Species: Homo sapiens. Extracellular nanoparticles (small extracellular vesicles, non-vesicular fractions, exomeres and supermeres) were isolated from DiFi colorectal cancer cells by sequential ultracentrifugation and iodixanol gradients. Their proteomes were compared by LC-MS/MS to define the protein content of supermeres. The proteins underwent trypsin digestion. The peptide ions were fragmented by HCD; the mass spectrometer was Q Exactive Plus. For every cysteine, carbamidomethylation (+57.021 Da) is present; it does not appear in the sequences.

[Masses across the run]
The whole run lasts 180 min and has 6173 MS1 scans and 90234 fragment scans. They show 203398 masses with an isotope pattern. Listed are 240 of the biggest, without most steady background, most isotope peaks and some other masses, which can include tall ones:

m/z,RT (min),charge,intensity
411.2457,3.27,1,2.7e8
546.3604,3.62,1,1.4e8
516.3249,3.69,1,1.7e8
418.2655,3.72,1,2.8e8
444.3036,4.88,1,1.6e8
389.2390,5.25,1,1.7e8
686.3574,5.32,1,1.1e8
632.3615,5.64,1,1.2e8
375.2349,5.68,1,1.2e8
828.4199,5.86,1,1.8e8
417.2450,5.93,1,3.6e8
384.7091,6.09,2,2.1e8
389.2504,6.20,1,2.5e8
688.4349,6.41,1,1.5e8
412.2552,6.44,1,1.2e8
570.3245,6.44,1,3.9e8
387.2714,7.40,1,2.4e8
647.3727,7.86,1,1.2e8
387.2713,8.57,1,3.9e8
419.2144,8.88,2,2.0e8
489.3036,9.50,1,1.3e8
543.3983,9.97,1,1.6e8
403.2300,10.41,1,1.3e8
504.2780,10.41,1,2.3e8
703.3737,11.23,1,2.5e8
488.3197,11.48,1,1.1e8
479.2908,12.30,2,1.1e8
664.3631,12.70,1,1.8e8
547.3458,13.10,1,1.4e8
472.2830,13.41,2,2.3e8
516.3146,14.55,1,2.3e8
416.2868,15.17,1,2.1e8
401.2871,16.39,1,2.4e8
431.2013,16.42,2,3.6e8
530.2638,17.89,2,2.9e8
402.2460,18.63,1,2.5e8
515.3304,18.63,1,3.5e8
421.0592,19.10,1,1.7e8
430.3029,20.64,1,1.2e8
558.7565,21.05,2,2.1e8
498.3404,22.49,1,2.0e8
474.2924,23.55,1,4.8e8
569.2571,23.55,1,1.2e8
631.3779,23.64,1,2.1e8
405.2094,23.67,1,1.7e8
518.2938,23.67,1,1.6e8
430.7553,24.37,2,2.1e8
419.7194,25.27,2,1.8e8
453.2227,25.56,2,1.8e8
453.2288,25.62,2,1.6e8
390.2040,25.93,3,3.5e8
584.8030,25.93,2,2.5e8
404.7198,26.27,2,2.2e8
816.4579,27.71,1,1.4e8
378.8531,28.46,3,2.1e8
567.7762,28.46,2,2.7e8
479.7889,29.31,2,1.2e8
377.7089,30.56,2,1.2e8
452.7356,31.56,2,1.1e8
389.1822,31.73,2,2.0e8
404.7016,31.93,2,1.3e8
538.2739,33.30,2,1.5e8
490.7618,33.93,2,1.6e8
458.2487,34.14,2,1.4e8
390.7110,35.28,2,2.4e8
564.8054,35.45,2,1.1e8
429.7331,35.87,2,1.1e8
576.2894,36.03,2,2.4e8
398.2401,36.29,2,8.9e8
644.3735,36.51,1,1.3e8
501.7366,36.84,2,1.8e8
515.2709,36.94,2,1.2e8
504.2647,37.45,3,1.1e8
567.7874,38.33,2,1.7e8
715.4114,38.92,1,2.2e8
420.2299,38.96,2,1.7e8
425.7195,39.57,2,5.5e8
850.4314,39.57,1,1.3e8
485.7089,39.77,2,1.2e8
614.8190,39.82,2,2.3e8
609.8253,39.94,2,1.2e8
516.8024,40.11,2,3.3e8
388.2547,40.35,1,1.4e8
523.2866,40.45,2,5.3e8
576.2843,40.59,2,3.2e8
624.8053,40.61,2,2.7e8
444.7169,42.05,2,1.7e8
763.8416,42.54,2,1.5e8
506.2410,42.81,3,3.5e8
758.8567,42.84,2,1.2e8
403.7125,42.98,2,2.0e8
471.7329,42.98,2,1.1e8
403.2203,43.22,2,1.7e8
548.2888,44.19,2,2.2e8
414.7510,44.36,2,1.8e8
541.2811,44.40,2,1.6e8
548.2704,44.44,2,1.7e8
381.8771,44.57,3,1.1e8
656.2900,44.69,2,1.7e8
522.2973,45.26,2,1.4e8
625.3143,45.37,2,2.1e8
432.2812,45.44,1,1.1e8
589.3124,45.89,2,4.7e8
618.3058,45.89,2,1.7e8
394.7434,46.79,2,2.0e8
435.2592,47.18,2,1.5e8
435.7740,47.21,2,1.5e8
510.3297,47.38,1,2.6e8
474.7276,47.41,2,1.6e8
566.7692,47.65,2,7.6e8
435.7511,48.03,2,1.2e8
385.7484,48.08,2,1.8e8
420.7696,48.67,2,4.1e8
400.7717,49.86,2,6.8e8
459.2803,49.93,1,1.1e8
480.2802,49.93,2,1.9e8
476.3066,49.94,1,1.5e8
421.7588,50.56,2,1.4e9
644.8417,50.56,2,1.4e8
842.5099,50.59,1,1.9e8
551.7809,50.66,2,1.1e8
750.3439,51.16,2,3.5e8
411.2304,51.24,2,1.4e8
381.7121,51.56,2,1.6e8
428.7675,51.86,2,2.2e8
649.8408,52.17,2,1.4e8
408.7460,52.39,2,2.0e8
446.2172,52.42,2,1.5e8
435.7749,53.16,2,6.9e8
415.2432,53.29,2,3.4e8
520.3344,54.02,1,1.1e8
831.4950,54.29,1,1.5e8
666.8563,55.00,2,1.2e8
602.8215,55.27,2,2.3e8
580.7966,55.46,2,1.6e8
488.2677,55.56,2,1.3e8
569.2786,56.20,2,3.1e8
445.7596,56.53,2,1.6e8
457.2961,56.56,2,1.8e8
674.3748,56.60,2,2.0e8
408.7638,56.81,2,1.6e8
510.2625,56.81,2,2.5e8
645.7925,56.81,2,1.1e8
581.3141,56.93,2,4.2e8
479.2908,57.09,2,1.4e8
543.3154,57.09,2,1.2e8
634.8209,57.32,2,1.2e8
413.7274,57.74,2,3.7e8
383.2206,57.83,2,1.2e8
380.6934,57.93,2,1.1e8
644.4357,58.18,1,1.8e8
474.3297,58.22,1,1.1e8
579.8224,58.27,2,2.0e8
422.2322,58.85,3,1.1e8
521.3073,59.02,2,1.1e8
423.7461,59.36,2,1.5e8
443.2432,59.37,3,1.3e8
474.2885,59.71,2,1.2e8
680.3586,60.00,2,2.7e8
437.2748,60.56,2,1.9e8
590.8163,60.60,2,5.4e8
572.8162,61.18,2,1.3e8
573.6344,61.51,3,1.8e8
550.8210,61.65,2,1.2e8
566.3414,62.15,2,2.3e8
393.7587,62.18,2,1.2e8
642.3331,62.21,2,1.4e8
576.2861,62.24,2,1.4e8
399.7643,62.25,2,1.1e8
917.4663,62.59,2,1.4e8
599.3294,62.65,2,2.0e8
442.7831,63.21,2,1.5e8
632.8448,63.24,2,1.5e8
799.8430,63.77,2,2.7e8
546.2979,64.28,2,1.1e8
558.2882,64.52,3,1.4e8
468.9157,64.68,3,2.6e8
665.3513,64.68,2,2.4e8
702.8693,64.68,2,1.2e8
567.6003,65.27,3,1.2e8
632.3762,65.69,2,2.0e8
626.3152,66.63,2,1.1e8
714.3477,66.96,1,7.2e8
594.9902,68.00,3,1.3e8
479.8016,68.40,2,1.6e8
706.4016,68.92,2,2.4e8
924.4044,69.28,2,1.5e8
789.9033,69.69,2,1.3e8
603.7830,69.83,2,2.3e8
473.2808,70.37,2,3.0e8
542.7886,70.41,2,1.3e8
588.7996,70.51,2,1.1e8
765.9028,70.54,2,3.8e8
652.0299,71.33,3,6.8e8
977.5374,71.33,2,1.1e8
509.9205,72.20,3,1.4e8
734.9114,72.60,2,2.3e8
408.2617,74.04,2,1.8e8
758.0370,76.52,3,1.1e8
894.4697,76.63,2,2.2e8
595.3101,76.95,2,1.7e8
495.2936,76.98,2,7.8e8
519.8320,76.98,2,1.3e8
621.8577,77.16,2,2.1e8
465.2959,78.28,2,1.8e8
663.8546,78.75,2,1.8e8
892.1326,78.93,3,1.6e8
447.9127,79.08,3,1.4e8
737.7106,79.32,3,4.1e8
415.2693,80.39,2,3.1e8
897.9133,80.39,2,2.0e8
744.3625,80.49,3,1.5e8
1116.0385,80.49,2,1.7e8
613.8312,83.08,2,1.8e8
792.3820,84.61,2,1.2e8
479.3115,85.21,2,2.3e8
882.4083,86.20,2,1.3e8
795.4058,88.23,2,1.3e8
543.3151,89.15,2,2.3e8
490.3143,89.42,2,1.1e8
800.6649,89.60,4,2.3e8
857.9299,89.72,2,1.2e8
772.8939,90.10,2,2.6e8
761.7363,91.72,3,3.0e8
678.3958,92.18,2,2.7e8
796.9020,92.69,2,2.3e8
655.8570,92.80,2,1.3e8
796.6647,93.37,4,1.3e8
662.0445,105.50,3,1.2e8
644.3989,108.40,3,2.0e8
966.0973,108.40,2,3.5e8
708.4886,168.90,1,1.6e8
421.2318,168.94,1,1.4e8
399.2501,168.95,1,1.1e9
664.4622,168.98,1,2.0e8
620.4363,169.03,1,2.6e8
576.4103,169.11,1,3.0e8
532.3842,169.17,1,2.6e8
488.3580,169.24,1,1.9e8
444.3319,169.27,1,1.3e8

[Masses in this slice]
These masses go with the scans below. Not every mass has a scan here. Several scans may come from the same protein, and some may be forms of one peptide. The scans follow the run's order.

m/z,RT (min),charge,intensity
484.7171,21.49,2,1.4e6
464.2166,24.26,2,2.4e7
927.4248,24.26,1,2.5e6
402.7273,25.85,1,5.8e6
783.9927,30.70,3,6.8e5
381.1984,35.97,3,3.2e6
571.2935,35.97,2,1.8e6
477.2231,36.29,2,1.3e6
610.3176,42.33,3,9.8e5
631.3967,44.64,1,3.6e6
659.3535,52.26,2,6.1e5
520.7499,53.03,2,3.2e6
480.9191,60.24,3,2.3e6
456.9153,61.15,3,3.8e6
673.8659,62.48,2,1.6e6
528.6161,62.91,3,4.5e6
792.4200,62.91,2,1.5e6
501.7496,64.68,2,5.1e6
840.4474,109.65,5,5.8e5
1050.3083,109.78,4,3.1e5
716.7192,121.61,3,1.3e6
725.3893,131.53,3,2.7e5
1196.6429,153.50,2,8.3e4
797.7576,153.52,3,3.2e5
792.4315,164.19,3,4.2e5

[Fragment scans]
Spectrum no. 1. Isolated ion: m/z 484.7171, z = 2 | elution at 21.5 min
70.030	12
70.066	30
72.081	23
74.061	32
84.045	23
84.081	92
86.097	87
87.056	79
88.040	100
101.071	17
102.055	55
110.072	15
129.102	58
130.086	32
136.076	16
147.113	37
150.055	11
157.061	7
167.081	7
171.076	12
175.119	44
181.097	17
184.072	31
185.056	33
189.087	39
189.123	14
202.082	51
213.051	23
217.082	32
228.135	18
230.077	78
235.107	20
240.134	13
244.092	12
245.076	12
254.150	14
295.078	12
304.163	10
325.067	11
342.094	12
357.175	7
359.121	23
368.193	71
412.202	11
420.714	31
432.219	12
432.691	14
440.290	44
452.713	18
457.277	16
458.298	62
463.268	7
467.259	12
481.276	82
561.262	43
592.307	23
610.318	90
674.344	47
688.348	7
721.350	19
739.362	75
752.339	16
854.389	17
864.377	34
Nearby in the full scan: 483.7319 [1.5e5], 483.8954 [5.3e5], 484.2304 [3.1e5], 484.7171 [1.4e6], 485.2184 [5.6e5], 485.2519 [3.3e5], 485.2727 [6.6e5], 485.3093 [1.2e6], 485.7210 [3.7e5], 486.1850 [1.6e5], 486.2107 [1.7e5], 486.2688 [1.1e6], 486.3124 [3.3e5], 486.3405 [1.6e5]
Assigned peaks: [(147.113, "y1+ +K"), (752.339, "y6+"), (217.082, "b2+ +SE"), (129.102, "y1-H2O+"), (130.086, "y1-NH3+"), (688.348, "y6-CH4SO+"), (432.691, "y7-NH3++"), (189.087, "a2+"), (452.713, "p-CH4SO++"), (72.081, "imm V"), (84.045, "imm E-H2O"), (84.081, "imm K-NH3"), (87.056, "imm N"), (102.055, "imm E")]
Sequence: SEM[+15.9949]NVNMK [0.45] / SEMNVNM[+15.9949]K [0.40] / none of these [0.15]
These differ only in where the modification sits.
Source protein: Hepatocyte growth factor receptor (MET, P08581)

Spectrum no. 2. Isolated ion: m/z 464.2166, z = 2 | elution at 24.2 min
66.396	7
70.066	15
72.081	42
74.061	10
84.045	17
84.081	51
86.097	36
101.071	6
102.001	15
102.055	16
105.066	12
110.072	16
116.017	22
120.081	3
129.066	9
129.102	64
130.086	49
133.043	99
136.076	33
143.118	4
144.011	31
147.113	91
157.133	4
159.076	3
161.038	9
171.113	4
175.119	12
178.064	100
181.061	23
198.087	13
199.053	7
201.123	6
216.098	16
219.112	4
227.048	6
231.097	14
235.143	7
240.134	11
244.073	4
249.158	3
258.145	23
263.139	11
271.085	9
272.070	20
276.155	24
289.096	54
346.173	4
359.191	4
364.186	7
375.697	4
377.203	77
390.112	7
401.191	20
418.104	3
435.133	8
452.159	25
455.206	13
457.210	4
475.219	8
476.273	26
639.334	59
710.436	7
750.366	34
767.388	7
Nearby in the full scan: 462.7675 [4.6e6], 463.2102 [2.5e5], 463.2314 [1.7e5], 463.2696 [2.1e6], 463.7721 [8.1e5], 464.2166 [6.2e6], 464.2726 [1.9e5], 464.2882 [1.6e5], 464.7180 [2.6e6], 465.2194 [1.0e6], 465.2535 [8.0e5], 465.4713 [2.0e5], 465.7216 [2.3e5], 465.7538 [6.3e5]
Assigned peaks: [(147.113, "y1+ +K"), (276.155, "y2+ +E"), (377.203, "y3+ +T"), (476.273, "y4+ +V"), (639.334, "y5+ +Y"), (767.388, "y6+ +Q"), (289.096, "b2+ +CQ"), (452.159, "b3+ +Y"), (129.102, "y1-H2O+"), (130.086, "y1-NH3+"), (258.145, "y2-H2O+"), (359.191, "y3-H2O+"), (750.366, "y6-NH3+"), (271.085, "b2-H2O+"), (272.070, "b2-NH3+"), (435.133, "b3-NH3+"), (133.043, "a1+"), (455.206, "p-H2O++"), (201.123, "internal VT"), (231.097, "internal TE"), (235.143, "internal YV-CO"), (263.139, "internal YV"), (346.173, "internal YVT-H2O"), (364.186, "internal YVT"), (72.081, "imm V"), (74.061, "imm T"), (84.045, "imm E-H2O"), (84.081, "imm K-NH3"), (101.071, "imm Q"), (102.055, "imm E"), (136.076, "imm Y")]
Sequence: CQYVTEK [0.99]
Source protein: Fructose-bisphosphate aldolase A (ALDOA, P04075) (or a close relative)

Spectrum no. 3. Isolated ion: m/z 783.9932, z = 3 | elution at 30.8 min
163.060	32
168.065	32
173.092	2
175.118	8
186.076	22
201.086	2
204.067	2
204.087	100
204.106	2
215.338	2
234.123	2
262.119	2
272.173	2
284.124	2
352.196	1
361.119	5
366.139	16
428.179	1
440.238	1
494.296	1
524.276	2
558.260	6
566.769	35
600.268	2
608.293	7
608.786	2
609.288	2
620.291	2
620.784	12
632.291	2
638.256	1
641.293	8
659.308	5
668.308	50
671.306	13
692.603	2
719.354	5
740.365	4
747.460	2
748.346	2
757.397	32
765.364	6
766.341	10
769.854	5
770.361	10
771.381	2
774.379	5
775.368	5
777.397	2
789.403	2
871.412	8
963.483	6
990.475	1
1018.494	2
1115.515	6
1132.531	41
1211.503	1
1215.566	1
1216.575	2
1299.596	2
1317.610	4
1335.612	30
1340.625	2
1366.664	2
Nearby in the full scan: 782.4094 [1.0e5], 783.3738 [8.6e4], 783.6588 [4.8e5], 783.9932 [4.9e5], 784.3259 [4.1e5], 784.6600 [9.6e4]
Assigned peaks: [(175.118, "y1+ +R"), (440.238, "y3+ +QH"), (600.268, "y4+ +C"), (671.306, "y5+ +A"), (770.361, "y6+ +V"), (871.412, "y7+ +T"), (1018.494, "y8+ +F"), (262.119, "b2+ +NF"), (234.123, "a2+"), (168.065, "ox HexNAc-2H2O"), (186.076, "ox HexNAc-H2O"), (204.087, "ox HexNAc"), (366.139, "ox HexHexNAc"), (566.769, "Y0++"), (668.308, "Y1++"), (769.854, "Y2++"), (1132.531, "Y0+"), (1335.612, "Y1+")]
Sequence: N[+1216.4229]FTVACQHR via the M+1 peak [0.90]
Source protein: Hepatocyte growth factor receptor (MET, P08581)

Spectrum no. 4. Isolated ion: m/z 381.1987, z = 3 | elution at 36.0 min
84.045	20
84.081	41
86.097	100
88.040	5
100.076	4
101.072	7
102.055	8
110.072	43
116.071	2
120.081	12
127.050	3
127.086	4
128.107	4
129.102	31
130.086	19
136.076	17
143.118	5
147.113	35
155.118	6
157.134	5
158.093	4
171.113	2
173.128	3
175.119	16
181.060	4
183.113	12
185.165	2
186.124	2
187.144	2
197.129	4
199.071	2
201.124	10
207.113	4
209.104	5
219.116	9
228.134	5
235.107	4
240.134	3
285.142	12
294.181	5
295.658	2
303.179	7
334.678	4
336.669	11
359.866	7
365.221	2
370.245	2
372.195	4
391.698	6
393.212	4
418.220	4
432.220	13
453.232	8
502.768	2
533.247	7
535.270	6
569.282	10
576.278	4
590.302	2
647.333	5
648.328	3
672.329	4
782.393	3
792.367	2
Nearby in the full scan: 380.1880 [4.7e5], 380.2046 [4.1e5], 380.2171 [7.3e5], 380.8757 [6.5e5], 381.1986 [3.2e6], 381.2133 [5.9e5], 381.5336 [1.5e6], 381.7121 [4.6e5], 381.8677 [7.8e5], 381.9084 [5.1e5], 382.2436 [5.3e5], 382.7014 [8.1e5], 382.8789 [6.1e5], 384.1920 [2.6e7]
Assigned peaks: [(175.119, "y1+ +R"), (303.179, "y3+ +AG"), (432.220, "y4+ +E"), (569.282, "y5+ +H"), (285.142, "y5++"), (334.678, "y6++ +V"), (782.393, "y7+ +N"), (391.698, "y7++"), (158.093, "y1-NH3+"), (183.113, "b2-CH4SO+"), (219.116, "a2+"), (359.866, "p-CH4SO+++"), (84.045, "imm E-H2O"), (86.097, "imm L/I"), (102.055, "imm E"), (110.072, "imm H")]
Sequence: M[+15.9949]VINVHEAGR [0.99]
Source protein: Hepatocyte growth factor receptor (MET, P08581)

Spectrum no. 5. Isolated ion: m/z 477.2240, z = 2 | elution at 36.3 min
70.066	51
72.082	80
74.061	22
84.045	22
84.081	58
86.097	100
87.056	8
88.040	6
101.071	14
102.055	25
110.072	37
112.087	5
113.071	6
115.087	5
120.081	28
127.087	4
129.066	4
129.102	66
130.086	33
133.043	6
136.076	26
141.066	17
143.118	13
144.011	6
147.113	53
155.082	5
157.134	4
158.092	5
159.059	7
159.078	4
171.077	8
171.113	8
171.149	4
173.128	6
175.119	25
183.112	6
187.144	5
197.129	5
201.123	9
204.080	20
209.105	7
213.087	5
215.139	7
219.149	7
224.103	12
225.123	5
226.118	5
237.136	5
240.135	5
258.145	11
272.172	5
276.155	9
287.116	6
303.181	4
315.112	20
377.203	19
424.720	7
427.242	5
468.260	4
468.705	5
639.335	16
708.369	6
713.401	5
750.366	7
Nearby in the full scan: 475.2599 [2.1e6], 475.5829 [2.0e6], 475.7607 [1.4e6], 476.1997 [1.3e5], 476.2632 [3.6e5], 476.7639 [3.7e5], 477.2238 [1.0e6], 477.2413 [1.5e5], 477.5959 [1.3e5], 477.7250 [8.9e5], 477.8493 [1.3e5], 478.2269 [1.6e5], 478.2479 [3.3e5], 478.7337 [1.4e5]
Compared with scan 2, this peptide measures about 26.01 Da heavier. Recurring here: scan 2's y1+, y2+, y3+ and y5+. Moved by the same mass: scan 2's b2+ to 315.112.
Assigned peaks: [(147.113, "y1+ +K"), (276.155, "y2+ +E"), (377.203, "y3+ +T"), (639.335, "y5+ +YV"), (315.112, "b2+ +[+26.0157]-CQ"), (129.102, "y1-H2O+"), (130.086, "y1-NH3+"), (258.145, "y2-H2O+"), (750.366, "y6-NH3+"), (159.059, "a1+"), (287.116, "a2+"), (468.705, "p-NH3++"), (72.082, "imm V"), (74.061, "imm T"), (84.045, "imm E-H2O"), (84.081, "imm K-NH3"), (101.071, "imm Q"), (102.055, "imm E"), (133.043, "imm C(cam)"), (136.076, "imm Y")]
Sequence: [+26.0157]-CQYVTEK [0.90]
Source protein: Fructose-bisphosphate aldolase A (ALDOA, P04075) (or a close relative)

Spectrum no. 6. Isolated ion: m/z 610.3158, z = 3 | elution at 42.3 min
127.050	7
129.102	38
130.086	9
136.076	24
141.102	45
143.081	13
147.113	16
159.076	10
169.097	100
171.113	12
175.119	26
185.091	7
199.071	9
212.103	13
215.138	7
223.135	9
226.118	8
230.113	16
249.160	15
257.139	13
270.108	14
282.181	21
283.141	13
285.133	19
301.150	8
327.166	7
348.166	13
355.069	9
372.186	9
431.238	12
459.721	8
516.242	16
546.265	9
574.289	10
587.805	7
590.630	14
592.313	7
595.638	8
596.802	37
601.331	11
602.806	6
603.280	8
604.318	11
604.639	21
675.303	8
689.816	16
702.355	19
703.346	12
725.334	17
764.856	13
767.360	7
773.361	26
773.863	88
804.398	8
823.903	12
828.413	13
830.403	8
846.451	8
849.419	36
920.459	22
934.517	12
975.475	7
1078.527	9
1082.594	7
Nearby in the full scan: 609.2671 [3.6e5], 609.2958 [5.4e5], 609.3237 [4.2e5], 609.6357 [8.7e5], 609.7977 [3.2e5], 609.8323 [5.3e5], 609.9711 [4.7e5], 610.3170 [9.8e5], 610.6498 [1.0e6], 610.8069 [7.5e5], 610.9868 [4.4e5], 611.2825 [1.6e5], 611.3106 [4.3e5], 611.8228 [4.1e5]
Assigned peaks: [(175.119, "y1+ +R"), (223.135, "y3++ +NR"), (703.346, "y5+ +EE"), (804.398, "y6+ +T"), (459.721, "y7++ +N"), (603.280, "y10++ +GTE"), (767.360, "y13++ +QSI"), (823.903, "y14++ +L"), (604.318, "p-H2O+++"), (604.639, "p-NH3+++")]
Sequence: [+26.0157]-RLQSIGTENTEENRR [0.40] / none of these [0.60]
Source protein: Fructose-bisphosphate aldolase A (ALDOA, P04075), if the peptide is right

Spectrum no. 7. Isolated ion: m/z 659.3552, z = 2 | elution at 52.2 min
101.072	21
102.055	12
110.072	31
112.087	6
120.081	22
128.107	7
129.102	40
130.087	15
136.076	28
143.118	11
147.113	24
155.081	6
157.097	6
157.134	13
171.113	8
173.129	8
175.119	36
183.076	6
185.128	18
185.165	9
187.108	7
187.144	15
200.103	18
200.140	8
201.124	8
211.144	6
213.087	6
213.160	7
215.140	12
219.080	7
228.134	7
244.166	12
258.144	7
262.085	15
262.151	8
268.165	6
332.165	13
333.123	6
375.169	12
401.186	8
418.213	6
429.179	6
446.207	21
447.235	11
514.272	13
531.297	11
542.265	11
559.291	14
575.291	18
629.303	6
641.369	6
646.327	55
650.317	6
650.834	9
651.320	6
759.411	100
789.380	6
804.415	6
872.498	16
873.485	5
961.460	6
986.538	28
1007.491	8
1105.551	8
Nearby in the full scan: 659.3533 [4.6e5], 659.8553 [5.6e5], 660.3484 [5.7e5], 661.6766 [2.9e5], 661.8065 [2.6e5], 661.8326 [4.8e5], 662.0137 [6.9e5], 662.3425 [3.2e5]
Assigned peaks: [(175.119, "y1+ +R"), (262.151, "y2+ +S"), (447.235, "y4+ +NA"), (575.291, "y5+ +Q"), (646.327, "y6+ +A"), (759.411, "y7+ +L"), (872.498, "y8+ +I"), (986.538, "y9+ +N"), (185.128, "b2+ +LA"), (332.165, "b3+ +M[+15.9949]"), (446.207, "b4+ +N"), (559.291, "b5+ +I"), (629.303, "y6-NH3+"), (268.165, "b3-CH4SO+"), (429.179, "b4-NH3+"), (542.265, "b5-NH3+"), (157.134, "a2+"), (418.213, "a4+"), (531.297, "a5+"), (650.834, "p-NH3++"), (200.103, "internal AQ"), (200.140, "internal NI-CO"), (219.080, "internal AM[+15.9949]"), (228.134, "internal NI"), (262.085, "internal M[+15.9949]N"), (333.123, "internal AM[+15.9949]N"), (375.169, "internal M[+15.9949]NI"), (101.072, "imm Q"), (112.087, "imm R-NH3")]
Sequence: LAM[+15.9949]NILAQNASR [0.99]
Source protein: 1-phosphatidylinositol 4,5-bisphosphate phosphodiesterase beta-3 (PLCB3, Q01970)

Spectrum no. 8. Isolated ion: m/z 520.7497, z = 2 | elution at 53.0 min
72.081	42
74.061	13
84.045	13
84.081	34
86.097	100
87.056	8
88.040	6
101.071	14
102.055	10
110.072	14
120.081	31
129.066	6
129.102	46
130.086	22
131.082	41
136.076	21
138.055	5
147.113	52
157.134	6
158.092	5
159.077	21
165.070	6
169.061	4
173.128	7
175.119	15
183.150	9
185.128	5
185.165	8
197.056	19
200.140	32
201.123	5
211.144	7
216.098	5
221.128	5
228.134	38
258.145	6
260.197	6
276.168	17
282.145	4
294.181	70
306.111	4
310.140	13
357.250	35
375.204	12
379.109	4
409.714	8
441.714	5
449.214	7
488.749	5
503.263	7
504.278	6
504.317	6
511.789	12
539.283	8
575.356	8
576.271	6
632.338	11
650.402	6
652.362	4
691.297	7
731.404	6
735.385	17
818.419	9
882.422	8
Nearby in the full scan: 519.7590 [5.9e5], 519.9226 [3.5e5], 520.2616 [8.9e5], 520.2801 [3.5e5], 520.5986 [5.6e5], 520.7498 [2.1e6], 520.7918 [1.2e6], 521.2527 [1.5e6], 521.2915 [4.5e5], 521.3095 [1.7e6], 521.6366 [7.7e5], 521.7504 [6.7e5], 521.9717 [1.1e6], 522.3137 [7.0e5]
Assigned peaks: [(147.113, "y1+ +K"), (260.197, "y2+ +I"), (357.250, "y3+ +P"), (504.317, "y4+ +F"), (575.356, "y5+ +A"), (735.385, "y6+ +C"), (882.422, "y7+ +M[+15.9949]"), (441.714, "y7++"), (159.077, "b2+ +SA"), (306.111, "b3+ +M[+15.9949]"), (129.102, "y1-H2O+"), (130.086, "y1-NH3+"), (818.419, "y7-CH4SO+"), (409.714, "y7-CH4SO++"), (131.082, "a2+"), (488.749, "p-CH4SO++"), (379.109, "internal AM[+15.9949]C"), (84.081, "imm K-NH3"), (86.097, "imm L/I"), (120.081, "imm F")]
Sequence: SAM[+15.9949]CAFPIK [0.99]
Source protein: Hepatocyte growth factor receptor (MET, P08581)

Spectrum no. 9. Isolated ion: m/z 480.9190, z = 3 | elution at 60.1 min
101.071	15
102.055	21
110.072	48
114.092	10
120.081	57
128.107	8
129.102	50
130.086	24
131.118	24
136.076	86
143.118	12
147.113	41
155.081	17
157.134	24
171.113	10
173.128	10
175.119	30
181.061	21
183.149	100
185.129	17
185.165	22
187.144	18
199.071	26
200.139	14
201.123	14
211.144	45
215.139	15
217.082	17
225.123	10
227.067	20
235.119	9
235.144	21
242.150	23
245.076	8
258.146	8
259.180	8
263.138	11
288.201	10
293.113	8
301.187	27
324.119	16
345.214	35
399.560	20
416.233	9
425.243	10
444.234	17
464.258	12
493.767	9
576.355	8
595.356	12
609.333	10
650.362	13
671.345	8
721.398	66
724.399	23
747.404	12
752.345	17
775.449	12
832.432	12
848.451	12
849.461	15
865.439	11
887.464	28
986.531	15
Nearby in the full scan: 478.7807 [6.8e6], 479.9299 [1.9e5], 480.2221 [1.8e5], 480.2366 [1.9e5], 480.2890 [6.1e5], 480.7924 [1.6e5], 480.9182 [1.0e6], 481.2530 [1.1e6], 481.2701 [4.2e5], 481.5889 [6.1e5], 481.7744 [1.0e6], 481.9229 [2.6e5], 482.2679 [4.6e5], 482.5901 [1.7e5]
Assigned peaks: [(147.113, "y1+ +K"), (345.214, "y3+ +PT"), (595.356, "y5+ +IH"), (724.399, "y6+ +E"), (887.464, "y7+ +Y"), (444.234, "y7++"), (986.531, "y8+ +V"), (493.767, "y8++"), (399.560, "y10+++ +PI"), (245.076, "b2+ +ED"), (129.102, "y1-H2O+"), (130.086, "y1-NH3+"), (464.258, "y4-H2O+"), (227.067, "b2-H2O+"), (324.119, "b3-H2O+"), (102.055, "a1+"), (217.082, "a2+"), (425.243, "internal DPIV"), (110.072, "imm H"), (136.076, "imm Y")]
Sequence: EDPIVYEIHPTK [0.99]
Source protein: Hepatocyte growth factor receptor (MET, P08581)

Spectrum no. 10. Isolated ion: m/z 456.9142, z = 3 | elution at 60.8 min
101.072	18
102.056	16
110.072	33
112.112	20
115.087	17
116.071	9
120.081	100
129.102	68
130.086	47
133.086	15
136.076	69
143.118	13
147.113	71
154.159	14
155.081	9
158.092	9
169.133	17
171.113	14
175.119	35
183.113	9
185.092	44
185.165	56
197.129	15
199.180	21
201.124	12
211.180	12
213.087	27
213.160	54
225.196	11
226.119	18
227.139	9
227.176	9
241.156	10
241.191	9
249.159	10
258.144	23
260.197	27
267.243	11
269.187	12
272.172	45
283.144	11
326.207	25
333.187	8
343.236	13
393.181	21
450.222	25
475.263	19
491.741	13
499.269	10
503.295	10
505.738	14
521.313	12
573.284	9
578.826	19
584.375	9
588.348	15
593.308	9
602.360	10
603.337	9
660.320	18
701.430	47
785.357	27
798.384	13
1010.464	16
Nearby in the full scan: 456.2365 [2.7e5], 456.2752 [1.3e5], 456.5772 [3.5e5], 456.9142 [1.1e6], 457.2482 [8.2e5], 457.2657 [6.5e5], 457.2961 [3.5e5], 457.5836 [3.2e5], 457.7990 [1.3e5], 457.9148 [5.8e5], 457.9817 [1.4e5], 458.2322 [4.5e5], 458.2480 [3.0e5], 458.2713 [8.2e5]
Assigned peaks: [(147.113, "y1+ +K"), (260.197, "y2+ +I"), (584.375, "y5+ +PQV"), (521.313, "y9++"), (578.826, "y10++ +D"), (213.087, "b2+ +[+26.0157]-AD"), (785.357, "b7+"), (393.181, "b7++"), (1010.464, "b9+ +PQ"), (505.738, "b9++"), (129.102, "y1-H2O+"), (130.086, "y1-NH3+"), (185.092, "a2+"), (101.072, "imm Q"), (120.081, "imm F")]
Sequence: [+26.0157]-ADDGRPFPQVIK [0.70] / none of these [0.30]
Source protein: Fructose-bisphosphate aldolase A (ALDOA, P04075), if the peptide is right

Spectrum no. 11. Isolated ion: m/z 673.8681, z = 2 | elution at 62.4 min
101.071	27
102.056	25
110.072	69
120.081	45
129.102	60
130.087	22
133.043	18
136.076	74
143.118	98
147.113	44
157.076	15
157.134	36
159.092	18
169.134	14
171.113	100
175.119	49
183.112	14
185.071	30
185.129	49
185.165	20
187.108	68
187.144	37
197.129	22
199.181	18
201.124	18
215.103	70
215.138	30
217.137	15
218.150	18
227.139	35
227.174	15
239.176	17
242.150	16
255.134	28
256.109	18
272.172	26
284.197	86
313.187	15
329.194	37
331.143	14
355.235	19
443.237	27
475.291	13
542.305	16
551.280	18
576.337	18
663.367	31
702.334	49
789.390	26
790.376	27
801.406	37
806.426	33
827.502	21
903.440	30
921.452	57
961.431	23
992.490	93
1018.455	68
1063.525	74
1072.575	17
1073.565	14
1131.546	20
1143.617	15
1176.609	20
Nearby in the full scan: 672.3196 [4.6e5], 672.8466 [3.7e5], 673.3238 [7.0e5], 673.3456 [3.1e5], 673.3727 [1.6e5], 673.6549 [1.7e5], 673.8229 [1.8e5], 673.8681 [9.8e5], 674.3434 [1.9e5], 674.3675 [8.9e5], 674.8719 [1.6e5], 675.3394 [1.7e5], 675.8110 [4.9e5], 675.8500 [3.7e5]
Assigned peaks: [(147.113, "y1+ +K"), (218.150, "y2+ +A"), (475.291, "y5+ +GSI"), (576.337, "y6+ +T"), (663.367, "y7+ +S"), (806.426, "y8+ +E[+14.0157]"), (921.452, "y9+ +D"), (992.490, "y10+ +A"), (1063.525, "y11+ +A"), (1176.609, "y12+ +L"), (171.113, "b2+ +GI"), (284.197, "b3+ +L"), (355.235, "b4+ +A"), (129.102, "y1-H2O+"), (130.087, "y1-NH3+"), (201.124, "y2-NH3+"), (903.440, "y9-H2O+"), (143.118, "a2+")]
Sequence: GILAADE[+14.0157]STGSIAK [0.90]
Source protein: Fructose-bisphosphate aldolase A (ALDOA, P04075)

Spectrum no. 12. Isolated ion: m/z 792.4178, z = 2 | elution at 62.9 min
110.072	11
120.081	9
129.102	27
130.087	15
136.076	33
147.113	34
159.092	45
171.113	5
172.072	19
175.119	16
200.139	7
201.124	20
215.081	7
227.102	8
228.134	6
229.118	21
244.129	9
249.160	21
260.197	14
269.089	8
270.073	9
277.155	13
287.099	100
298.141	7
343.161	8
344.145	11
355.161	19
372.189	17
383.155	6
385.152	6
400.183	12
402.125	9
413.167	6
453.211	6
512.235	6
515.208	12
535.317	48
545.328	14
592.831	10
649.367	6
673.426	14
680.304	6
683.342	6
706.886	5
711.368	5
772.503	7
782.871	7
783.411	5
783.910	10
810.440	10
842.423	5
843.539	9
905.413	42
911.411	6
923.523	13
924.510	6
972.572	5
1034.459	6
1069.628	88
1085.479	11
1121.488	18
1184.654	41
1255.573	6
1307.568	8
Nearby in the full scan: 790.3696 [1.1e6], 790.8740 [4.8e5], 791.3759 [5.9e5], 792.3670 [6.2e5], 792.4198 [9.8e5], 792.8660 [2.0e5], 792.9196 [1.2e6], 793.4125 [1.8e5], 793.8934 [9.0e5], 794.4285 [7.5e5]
Assigned peaks: [(147.113, "y1+ +K"), (260.197, "y2+ +L"), (545.328, "y5+ +GEV"), (673.426, "y6+ +K"), (972.572, "y9+ +EAV"), (1069.628, "y10+ +P"), (535.317, "y10++"), (1184.654, "y11+ +D"), (592.831, "y11++"), (649.367, "y12++ +I"), (706.886, "y13++ +D"), (172.072, "b2+ +GN"), (287.099, "b3+ +D"), (400.183, "b4+ +I"), (515.208, "b5+ +D"), (911.411, "b9+"), (129.102, "y1-H2O+"), (130.087, "y1-NH3+"), (269.089, "b3-H2O+"), (270.073, "b3-NH3+"), (383.155, "b4-NH3+"), (372.189, "a4+"), (783.411, "p-H2O++"), (783.910, "p-NH3++"), (171.113, "internal AV"), (201.124, "internal DI-CO"), (227.102, "internal PE"), (229.118, "internal DI"), (298.141, "internal PEA"), (343.161, "internal NDI"), (344.145, "internal DID"), (413.167, "internal DPEA")]
Sequence: GNDIDPEAVKGEVLK [0.99]
Source protein: Hepatocyte growth factor receptor (MET, P08581)

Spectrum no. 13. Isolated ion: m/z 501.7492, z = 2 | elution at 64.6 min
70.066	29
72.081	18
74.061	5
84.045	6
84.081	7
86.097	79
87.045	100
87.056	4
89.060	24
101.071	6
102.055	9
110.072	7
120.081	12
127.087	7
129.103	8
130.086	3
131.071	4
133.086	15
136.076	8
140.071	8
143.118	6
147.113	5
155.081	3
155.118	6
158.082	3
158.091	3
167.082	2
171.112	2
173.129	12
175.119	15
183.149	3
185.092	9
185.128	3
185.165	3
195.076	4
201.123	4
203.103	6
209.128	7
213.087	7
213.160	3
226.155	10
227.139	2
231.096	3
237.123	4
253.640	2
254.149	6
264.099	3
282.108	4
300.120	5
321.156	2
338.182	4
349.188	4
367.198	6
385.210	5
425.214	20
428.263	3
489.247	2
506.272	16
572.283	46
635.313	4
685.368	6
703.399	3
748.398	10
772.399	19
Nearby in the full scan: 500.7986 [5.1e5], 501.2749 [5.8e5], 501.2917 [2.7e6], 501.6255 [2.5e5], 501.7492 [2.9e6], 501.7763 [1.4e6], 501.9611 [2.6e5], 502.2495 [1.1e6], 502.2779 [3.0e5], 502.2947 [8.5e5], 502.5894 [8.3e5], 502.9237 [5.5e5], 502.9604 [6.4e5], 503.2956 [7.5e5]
Assigned peaks: [(175.119, "y1+ +R"), (338.182, "y2+ +Y"), (425.214, "y3+ +S"), (572.283, "y4+ +F"), (685.368, "y5+ +I"), (772.399, "y6+ +S"), (231.096, "b2+ +ET"), (158.091, "y1-NH3+"), (321.156, "y2-NH3+"), (213.087, "b2-H2O+"), (300.120, "b3-H2O+"), (102.055, "a1+"), (203.103, "a2+"), (74.061, "imm T"), (84.045, "imm E-H2O"), (86.097, "imm L/I"), (120.081, "imm F"), (136.076, "imm Y")]
Sequence: ETSIFSYR [0.99]
Source protein: Hepatocyte growth factor receptor (MET, P08581)

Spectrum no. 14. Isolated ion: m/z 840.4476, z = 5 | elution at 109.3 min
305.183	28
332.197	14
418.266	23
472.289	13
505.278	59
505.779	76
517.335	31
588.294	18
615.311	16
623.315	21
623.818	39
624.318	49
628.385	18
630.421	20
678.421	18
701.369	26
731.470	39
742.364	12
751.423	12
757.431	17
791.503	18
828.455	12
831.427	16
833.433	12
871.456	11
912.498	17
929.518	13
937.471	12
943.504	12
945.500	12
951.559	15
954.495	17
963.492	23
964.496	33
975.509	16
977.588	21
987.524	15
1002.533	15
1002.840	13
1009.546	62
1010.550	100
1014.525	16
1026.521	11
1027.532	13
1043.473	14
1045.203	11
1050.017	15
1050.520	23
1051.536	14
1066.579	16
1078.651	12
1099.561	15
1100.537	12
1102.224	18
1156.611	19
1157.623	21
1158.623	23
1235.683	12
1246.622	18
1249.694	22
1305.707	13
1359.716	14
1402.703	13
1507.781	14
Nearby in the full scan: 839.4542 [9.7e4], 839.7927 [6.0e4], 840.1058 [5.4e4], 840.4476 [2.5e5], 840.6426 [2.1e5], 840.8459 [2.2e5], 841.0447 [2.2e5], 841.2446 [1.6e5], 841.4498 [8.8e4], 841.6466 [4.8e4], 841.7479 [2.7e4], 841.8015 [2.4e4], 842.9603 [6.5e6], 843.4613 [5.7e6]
Assigned peaks: [(305.183, "y3+ +TGK"), (418.266, "y4+ +I"), (517.335, "y5+ +V"), (630.421, "y6+ +L"), (731.470, "y7+ +T"), (951.559, "y9+ +GY"), (1066.579, "y10+ +N[+0.9840]"), (1050.017, "b20++"), (1099.561, "b21++ +V"), (1102.224, "b31+++"), (1050.520, "b20++ 13C")]
Sequence: SGPSTPHVNFLLDSHPVSPEVIVEHTLNQN[+0.9840]GYTLVITGK [0.85] / SGPSTPHVNFLLDSHPVSPEVIVEHTLNQNGYTLVITGK via the M+1 peak [0.05]
A deamidated peptide is hard to tell from a heavier isotope of the unmodified one.
Source protein: Hepatocyte growth factor receptor (MET, P08581)

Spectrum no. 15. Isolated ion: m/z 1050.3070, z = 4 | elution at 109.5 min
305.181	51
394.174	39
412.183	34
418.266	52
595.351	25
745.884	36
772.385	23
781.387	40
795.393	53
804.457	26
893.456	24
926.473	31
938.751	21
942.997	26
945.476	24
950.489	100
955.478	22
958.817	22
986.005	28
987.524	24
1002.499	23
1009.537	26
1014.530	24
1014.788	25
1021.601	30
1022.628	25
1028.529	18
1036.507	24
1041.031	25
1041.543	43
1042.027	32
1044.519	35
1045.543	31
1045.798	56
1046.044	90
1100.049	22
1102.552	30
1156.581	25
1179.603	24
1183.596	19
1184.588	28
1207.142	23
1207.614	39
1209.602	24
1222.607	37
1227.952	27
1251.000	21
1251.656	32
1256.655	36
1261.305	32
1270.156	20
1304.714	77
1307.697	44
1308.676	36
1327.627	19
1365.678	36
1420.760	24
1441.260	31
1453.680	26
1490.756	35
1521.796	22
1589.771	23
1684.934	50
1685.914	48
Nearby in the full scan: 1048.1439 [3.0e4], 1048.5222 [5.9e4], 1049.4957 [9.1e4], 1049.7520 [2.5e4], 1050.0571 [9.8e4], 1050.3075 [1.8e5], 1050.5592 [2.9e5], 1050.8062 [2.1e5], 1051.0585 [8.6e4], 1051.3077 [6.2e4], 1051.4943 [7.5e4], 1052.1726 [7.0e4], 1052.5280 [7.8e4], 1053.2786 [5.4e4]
Assigned peaks: [(305.181, "y3+ +TGK"), (418.266, "y4+ +I"), (1307.697, "y12+"), (1420.760, "y13+ +L"), (1304.714, "y24++"), (1256.655, "y34+++"), (1365.678, "b13+"), (1589.771, "b15+ +SH"), (795.393, "b15++"), (893.456, "b17++ +PV"), (1270.156, "b24++"), (926.473, "b26+++ +HT"), (1521.796, "y28-H2O++"), (412.183, "b5-H2O+"), (1045.543, "p-H2O++++"), (1045.798, "p-NH3++++"), (1046.044, "p-NH3++++ 13C")]
Sequence: SGPSTPHVNFLLDSHPVSPEVIVEHTLNQNGYTLVITGK via the M+1 peak [0.50] / SGPSTPHVNFLLDSHPVSPEVIVEHTLNQN[+0.9840]GYTLVITGK [0.05] / none of these [0.45]
A deamidated peptide is hard to tell from a heavier isotope of the unmodified one.
Source protein: Hepatocyte growth factor receptor (MET, P08581), if the peptide is right

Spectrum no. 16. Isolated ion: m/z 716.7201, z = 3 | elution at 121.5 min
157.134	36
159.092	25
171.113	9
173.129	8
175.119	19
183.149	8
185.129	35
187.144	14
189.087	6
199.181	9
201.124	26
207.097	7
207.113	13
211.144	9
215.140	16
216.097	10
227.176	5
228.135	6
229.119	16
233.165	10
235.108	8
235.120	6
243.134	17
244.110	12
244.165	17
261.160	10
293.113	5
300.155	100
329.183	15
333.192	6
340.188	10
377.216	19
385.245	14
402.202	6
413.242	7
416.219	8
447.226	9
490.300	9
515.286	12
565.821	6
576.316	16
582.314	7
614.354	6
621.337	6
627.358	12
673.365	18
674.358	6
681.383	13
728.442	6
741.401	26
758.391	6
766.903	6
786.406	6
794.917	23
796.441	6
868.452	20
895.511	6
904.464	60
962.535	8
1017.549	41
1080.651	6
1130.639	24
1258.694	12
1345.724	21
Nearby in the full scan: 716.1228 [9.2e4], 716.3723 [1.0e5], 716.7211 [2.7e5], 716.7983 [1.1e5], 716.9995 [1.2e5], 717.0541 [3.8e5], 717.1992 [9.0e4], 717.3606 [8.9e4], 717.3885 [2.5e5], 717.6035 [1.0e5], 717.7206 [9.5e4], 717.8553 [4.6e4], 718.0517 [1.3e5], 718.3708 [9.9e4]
Assigned peaks: [(175.119, "y1+ +R"), (377.216, "y3+ +TT"), (490.300, "y4+ +I"), (627.358, "y5+ +H"), (741.401, "y6+ +N"), (904.464, "y7+ +Y"), (1017.549, "y8+ +I"), (1130.639, "y9+ +L"), (565.821, "y9++"), (1258.694, "y10+ +Q"), (1345.724, "y11+ +S"), (673.365, "y11++"), (794.917, "y13++ +GW"), (868.452, "y14++ +F"), (185.129, "b2+ +LA"), (300.155, "b3+ +D"), (413.242, "b4+ +L"), (621.337, "y10-NH3++"), (786.406, "y13-NH3++"), (157.134, "a2+"), (385.245, "a4+"), (187.144, "internal IT-CO"), (199.181, "internal LI-CO"), (201.124, "internal DL-CO"), (215.140, "internal IT"), (216.097, "internal SQ"), (227.176, "internal LI"), (229.119, "internal DL"), (233.165, "internal LF-CO"), (244.110, "internal GW"), (261.160, "internal LF"), (329.183, "internal SQL"), (447.226, "internal ADLF"), (159.092, "imm W")]
Sequence: LADLFGWSQLIYNHITTR [0.99]
Source protein: Alpha-adducin (ADD1, P35611)

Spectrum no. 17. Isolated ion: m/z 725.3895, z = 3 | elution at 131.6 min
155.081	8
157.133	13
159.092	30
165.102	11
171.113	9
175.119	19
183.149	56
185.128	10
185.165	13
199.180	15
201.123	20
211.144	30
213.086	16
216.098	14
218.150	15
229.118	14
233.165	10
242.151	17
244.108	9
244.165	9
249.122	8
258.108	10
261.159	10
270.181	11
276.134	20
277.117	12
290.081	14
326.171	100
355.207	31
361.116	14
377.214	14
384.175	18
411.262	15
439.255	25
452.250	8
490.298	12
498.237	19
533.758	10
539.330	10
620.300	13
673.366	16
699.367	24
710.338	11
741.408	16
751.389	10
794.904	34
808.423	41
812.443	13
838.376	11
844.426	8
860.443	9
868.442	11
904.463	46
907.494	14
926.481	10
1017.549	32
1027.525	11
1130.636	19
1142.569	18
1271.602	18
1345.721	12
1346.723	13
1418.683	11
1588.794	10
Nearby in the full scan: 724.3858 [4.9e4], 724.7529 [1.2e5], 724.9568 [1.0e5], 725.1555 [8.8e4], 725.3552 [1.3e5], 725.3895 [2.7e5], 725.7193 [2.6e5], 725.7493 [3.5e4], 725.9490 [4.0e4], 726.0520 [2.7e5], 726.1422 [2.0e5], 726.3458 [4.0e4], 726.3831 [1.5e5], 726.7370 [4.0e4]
Against scan 16, this peptide measures about 26.01 Da heavier. The peaks in common include scan 16's y3+, y4+, y7+, y8+, y9+, y11+, y11++ and y14++. Shifted by that mass: scan 16's b2+ to 211.144, b3+ to 326.171, b4+ to 439.255.
Assigned peaks: [(175.119, "y1+ +R"), (377.214, "y3+ +TT"), (490.298, "y4+ +I"), (904.463, "y7+ +YNH"), (1017.549, "y8+ +I"), (1130.636, "y9+ +L"), (1345.721, "y11+ +SQ"), (673.366, "y11++"), (868.442, "y14++ +FGW"), (211.144, "b2+ +[+26.0157]-LA"), (326.171, "b3+ +D"), (439.255, "b4+ +L"), (183.149, "a2+"), (411.262, "a4+"), (201.123, "internal DL-CO"), (216.098, "internal SQ"), (229.118, "internal DL"), (233.165, "internal LF-CO"), (242.151, "internal QL"), (244.108, "internal GW"), (261.159, "internal LF"), (159.092, "imm W"), (1346.723, "y11+ 13C")]
Sequence: [+26.0157]-LADLFGWSQLIYNHITTR [0.85] / none of these [0.15]
Source protein: Alpha-adducin (ADD1, P35611)

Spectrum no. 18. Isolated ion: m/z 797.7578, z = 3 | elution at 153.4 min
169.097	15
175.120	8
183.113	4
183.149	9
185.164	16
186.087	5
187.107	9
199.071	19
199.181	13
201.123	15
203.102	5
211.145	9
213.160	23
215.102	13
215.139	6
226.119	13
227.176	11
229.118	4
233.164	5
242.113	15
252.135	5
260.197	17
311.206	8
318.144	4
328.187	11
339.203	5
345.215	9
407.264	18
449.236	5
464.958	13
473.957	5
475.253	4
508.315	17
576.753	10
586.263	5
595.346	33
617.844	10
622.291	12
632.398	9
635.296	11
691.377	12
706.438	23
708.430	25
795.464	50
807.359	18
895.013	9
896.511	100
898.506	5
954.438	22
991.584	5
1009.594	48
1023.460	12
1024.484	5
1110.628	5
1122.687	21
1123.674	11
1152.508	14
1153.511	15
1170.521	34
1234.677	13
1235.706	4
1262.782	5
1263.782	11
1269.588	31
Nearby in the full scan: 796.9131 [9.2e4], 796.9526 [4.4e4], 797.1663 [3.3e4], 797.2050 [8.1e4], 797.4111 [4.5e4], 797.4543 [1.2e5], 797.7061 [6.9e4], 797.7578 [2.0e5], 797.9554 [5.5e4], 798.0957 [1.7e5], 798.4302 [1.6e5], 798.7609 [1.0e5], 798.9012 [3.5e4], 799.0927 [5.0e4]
Assigned peaks: [(260.197, "y2+ +IK"), (407.264, "y3+ +F"), (508.315, "y4+ +T"), (595.346, "y5+ +S"), (708.430, "y6+ +I"), (795.464, "y7+ +S"), (896.511, "y8+ +T"), (1009.594, "y9+ +L"), (1122.687, "y10+ +L"), (215.102, "b2+ +VD"), (328.187, "b3+ +L"), (475.253, "b4+ +F"), (622.291, "b5+ +M[+15.9949]"), (807.359, "b7+ +GQ"), (954.438, "b8+ +F"), (1170.521, "b10+ +SE"), (1269.588, "b11+ +V"), (991.584, "y9-H2O+"), (1023.460, "b9-H2O+"), (1152.508, "b10-H2O+"), (187.107, "a2+"), (183.113, "internal SI-H2O"), (185.164, "internal VL-CO"), (186.087, "internal GQ"), (199.181, "internal LL-CO"), (201.123, "internal SI"), (213.160, "internal VL"), (215.139, "internal LT"), (227.176, "internal LL"), (229.118, "internal DL"), (449.236, "internal ISTF"), (1153.511, "b10-H2O+ 13C")]
Sequence: VDLFM[+15.9949]GQFSEVLLTSISTFIK [0.99]
Source protein: Hepatocyte growth factor receptor (MET, P08581)

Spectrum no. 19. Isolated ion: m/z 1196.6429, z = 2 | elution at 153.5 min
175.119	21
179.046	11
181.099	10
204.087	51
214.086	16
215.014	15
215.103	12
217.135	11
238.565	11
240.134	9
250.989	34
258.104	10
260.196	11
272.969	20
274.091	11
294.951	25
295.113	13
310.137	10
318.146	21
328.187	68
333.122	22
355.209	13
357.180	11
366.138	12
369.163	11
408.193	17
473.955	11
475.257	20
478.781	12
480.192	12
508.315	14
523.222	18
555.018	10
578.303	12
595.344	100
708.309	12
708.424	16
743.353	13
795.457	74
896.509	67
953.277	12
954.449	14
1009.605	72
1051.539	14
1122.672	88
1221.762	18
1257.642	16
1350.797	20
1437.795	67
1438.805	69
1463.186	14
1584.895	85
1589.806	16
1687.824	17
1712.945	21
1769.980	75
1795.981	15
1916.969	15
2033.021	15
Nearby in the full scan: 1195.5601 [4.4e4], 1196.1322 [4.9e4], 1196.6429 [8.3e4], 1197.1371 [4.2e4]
Assigned peaks: [(260.196, "y2+ +IK"), (508.315, "y4+ +TF"), (595.344, "y5+ +S"), (708.424, "y6+ +I"), (795.457, "y7+ +S"), (896.509, "y8+ +T"), (1009.605, "y9+ +L"), (1122.672, "y10+ +L"), (1221.762, "y11+ +V"), (1350.797, "y12+ +E"), (1437.795, "y13+ +S"), (1584.895, "y14+ +F"), (1712.945, "y15+ +Q"), (1769.980, "y16+ +G"), (1916.969, "y17+ +M[+15.9949]"), (215.103, "b2+ +VD"), (328.187, "b3+ +L"), (475.257, "b4+ +F"), (954.449, "b8+"), (295.113, "internal FM[+15.9949]"), (333.122, "internal M[+15.9949]GQ"), (408.193, "internal LFM[+15.9949]"), (480.192, "internal FM[+15.9949]GQ"), (523.222, "internal DLFM[+15.9949]"), (1438.805, "y13+ 13C")]
Sequence: VDLFM[+15.9949]GQFSEVLLTSISTFIK via the M+1 peak [0.99]
Source protein: Hepatocyte growth factor receptor (MET, P08581)

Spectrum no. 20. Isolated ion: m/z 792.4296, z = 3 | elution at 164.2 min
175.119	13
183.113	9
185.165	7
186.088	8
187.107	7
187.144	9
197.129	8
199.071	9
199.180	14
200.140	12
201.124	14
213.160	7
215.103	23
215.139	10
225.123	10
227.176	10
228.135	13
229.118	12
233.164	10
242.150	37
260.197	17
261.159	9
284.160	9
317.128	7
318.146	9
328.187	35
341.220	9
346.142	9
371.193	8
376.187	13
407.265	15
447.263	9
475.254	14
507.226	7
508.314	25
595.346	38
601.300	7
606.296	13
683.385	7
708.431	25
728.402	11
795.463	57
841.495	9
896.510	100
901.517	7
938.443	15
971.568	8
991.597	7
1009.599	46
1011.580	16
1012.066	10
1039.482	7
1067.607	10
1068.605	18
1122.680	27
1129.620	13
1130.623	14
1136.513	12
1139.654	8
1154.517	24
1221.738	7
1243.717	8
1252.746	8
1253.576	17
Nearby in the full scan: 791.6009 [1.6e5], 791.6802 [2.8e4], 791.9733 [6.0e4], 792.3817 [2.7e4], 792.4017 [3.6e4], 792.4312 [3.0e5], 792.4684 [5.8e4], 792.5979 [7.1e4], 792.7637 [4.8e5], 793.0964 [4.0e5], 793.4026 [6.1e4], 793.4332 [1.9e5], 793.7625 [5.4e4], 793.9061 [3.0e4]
Relative to scan 18, the neutral mass is about 15.98 Da lighter. Shared peaks include scan 18's y3+, y4+, y5+, y6+, y7+, y8+, y9+ and y10+. Shifted by that mass: that scan's b5+ to 606.296, b8+ to 938.443, b10+ to 1154.517, b11+ to 1253.576.
Assigned peaks: [(260.197, "y2+ +IK"), (407.265, "y3+ +F"), (508.314, "y4+ +T"), (595.346, "y5+ +S"), (708.431, "y6+ +I"), (795.463, "y7+ +S"), (896.510, "y8+ +T"), (1009.599, "y9+ +L"), (1122.680, "y10+ +L"), (1221.738, "y11+ +V"), (215.103, "b2+ +VD"), (328.187, "b3+ +L"), (475.254, "b4+ +F"), (606.296, "b5+ +M"), (938.443, "b8+ +GQF"), (1154.517, "b10+ +SE"), (1253.576, "b11+ +V"), (1136.513, "b10-H2O+"), (187.107, "a2+"), (447.263, "a4+"), (183.113, "internal SI-H2O"), (185.165, "internal VL-CO"), (186.088, "internal GQ"), (187.144, "internal LT-CO"), (197.129, "internal LT-H2O"), (199.180, "internal LL-CO"), (201.124, "internal SI"), (213.160, "internal VL"), (215.139, "internal LT"), (227.176, "internal LL"), (229.118, "internal DL"), (233.164, "internal LF-CO"), (261.159, "internal LF"), (317.128, "internal MGQ"), (376.187, "internal DLF"), (507.226, "internal DLFM")]
Sequence: VDLFMGQFSEVLLTSISTFIK [0.99]
Source protein: Hepatocyte growth factor receptor (MET, P08581)

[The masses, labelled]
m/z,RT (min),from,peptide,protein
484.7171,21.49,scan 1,SEM[+15.9949]NVNMK (site uncertain),MET
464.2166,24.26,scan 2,CQYVTEK,ALDOA (or a close relative)
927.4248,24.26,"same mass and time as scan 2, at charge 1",CQYVTEK,ALDOA (or a close relative)
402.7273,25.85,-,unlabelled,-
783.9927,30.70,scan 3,N[+1216.4229]FTVACQHR via the M+1 peak,MET
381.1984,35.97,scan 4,M[+15.9949]VINVHEAGR,MET
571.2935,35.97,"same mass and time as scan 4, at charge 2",M[+15.9949]VINVHEAGR,MET
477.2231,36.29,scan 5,[+26.0157]-CQYVTEK,ALDOA (or a close relative)
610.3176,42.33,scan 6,[+26.0157]-RLQSIGTENTEENRR (only a guess),"ALDOA, if the peptide is right"
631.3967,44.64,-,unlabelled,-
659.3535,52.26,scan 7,LAM[+15.9949]NILAQNASR,PLCB3
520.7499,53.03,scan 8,SAM[+15.9949]CAFPIK,MET
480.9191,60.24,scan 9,EDPIVYEIHPTK,MET
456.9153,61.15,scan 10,[+26.0157]-ADDGRPFPQVIK (uncertain),"ALDOA, if the peptide is right"
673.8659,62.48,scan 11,GILAADE[+14.0157]STGSIAK,ALDOA
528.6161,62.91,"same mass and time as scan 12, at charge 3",GNDIDPEAVKGEVLK,MET
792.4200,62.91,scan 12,GNDIDPEAVKGEVLK,MET
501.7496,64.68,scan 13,ETSIFSYR,MET
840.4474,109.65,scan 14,SGPSTPHVNFLLDSHPVSPEVIVEHTLNQN[+0.9840]GYTLVITGK,MET
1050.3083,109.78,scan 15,SGPSTPHVNFLLDSHPVSPEVIVEHTLNQNGYTLVITGK via the M+1 peak (only a guess),"MET, if the peptide is right"
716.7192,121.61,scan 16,LADLFGWSQLIYNHITTR,ADD1
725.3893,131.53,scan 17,[+26.0157]-LADLFGWSQLIYNHITTR,ADD1
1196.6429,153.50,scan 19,VDLFM[+15.9949]GQFSEVLLTSISTFIK via the M+1 peak,MET
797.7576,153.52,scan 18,VDLFM[+15.9949]GQFSEVLLTSISTFIK,MET
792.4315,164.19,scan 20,VDLFMGQFSEVLLTSISTFIK,MET

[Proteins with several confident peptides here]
- Scans 1, 3, 4, 8, 9, 12, 13, 14, 18, 19 and 20: 9 peptides of Hepatocyte growth factor receptor (MET, P08581). These scans cover residues 33-40, 360-368, 427-447, 470-508, 732-751, 775-793 and 862-876 of its 1390 residues. Scan 15 may belong here too.
- Scans 2, 5 and 11: 2 peptides of Fructose-bisphosphate aldolase A (ALDOA, P04075). These scans cover residues 29-42 and 202-208 of its 364 residues. 1 of the peptides could also come from a close relative. Scans 6 and 10 may belong here too.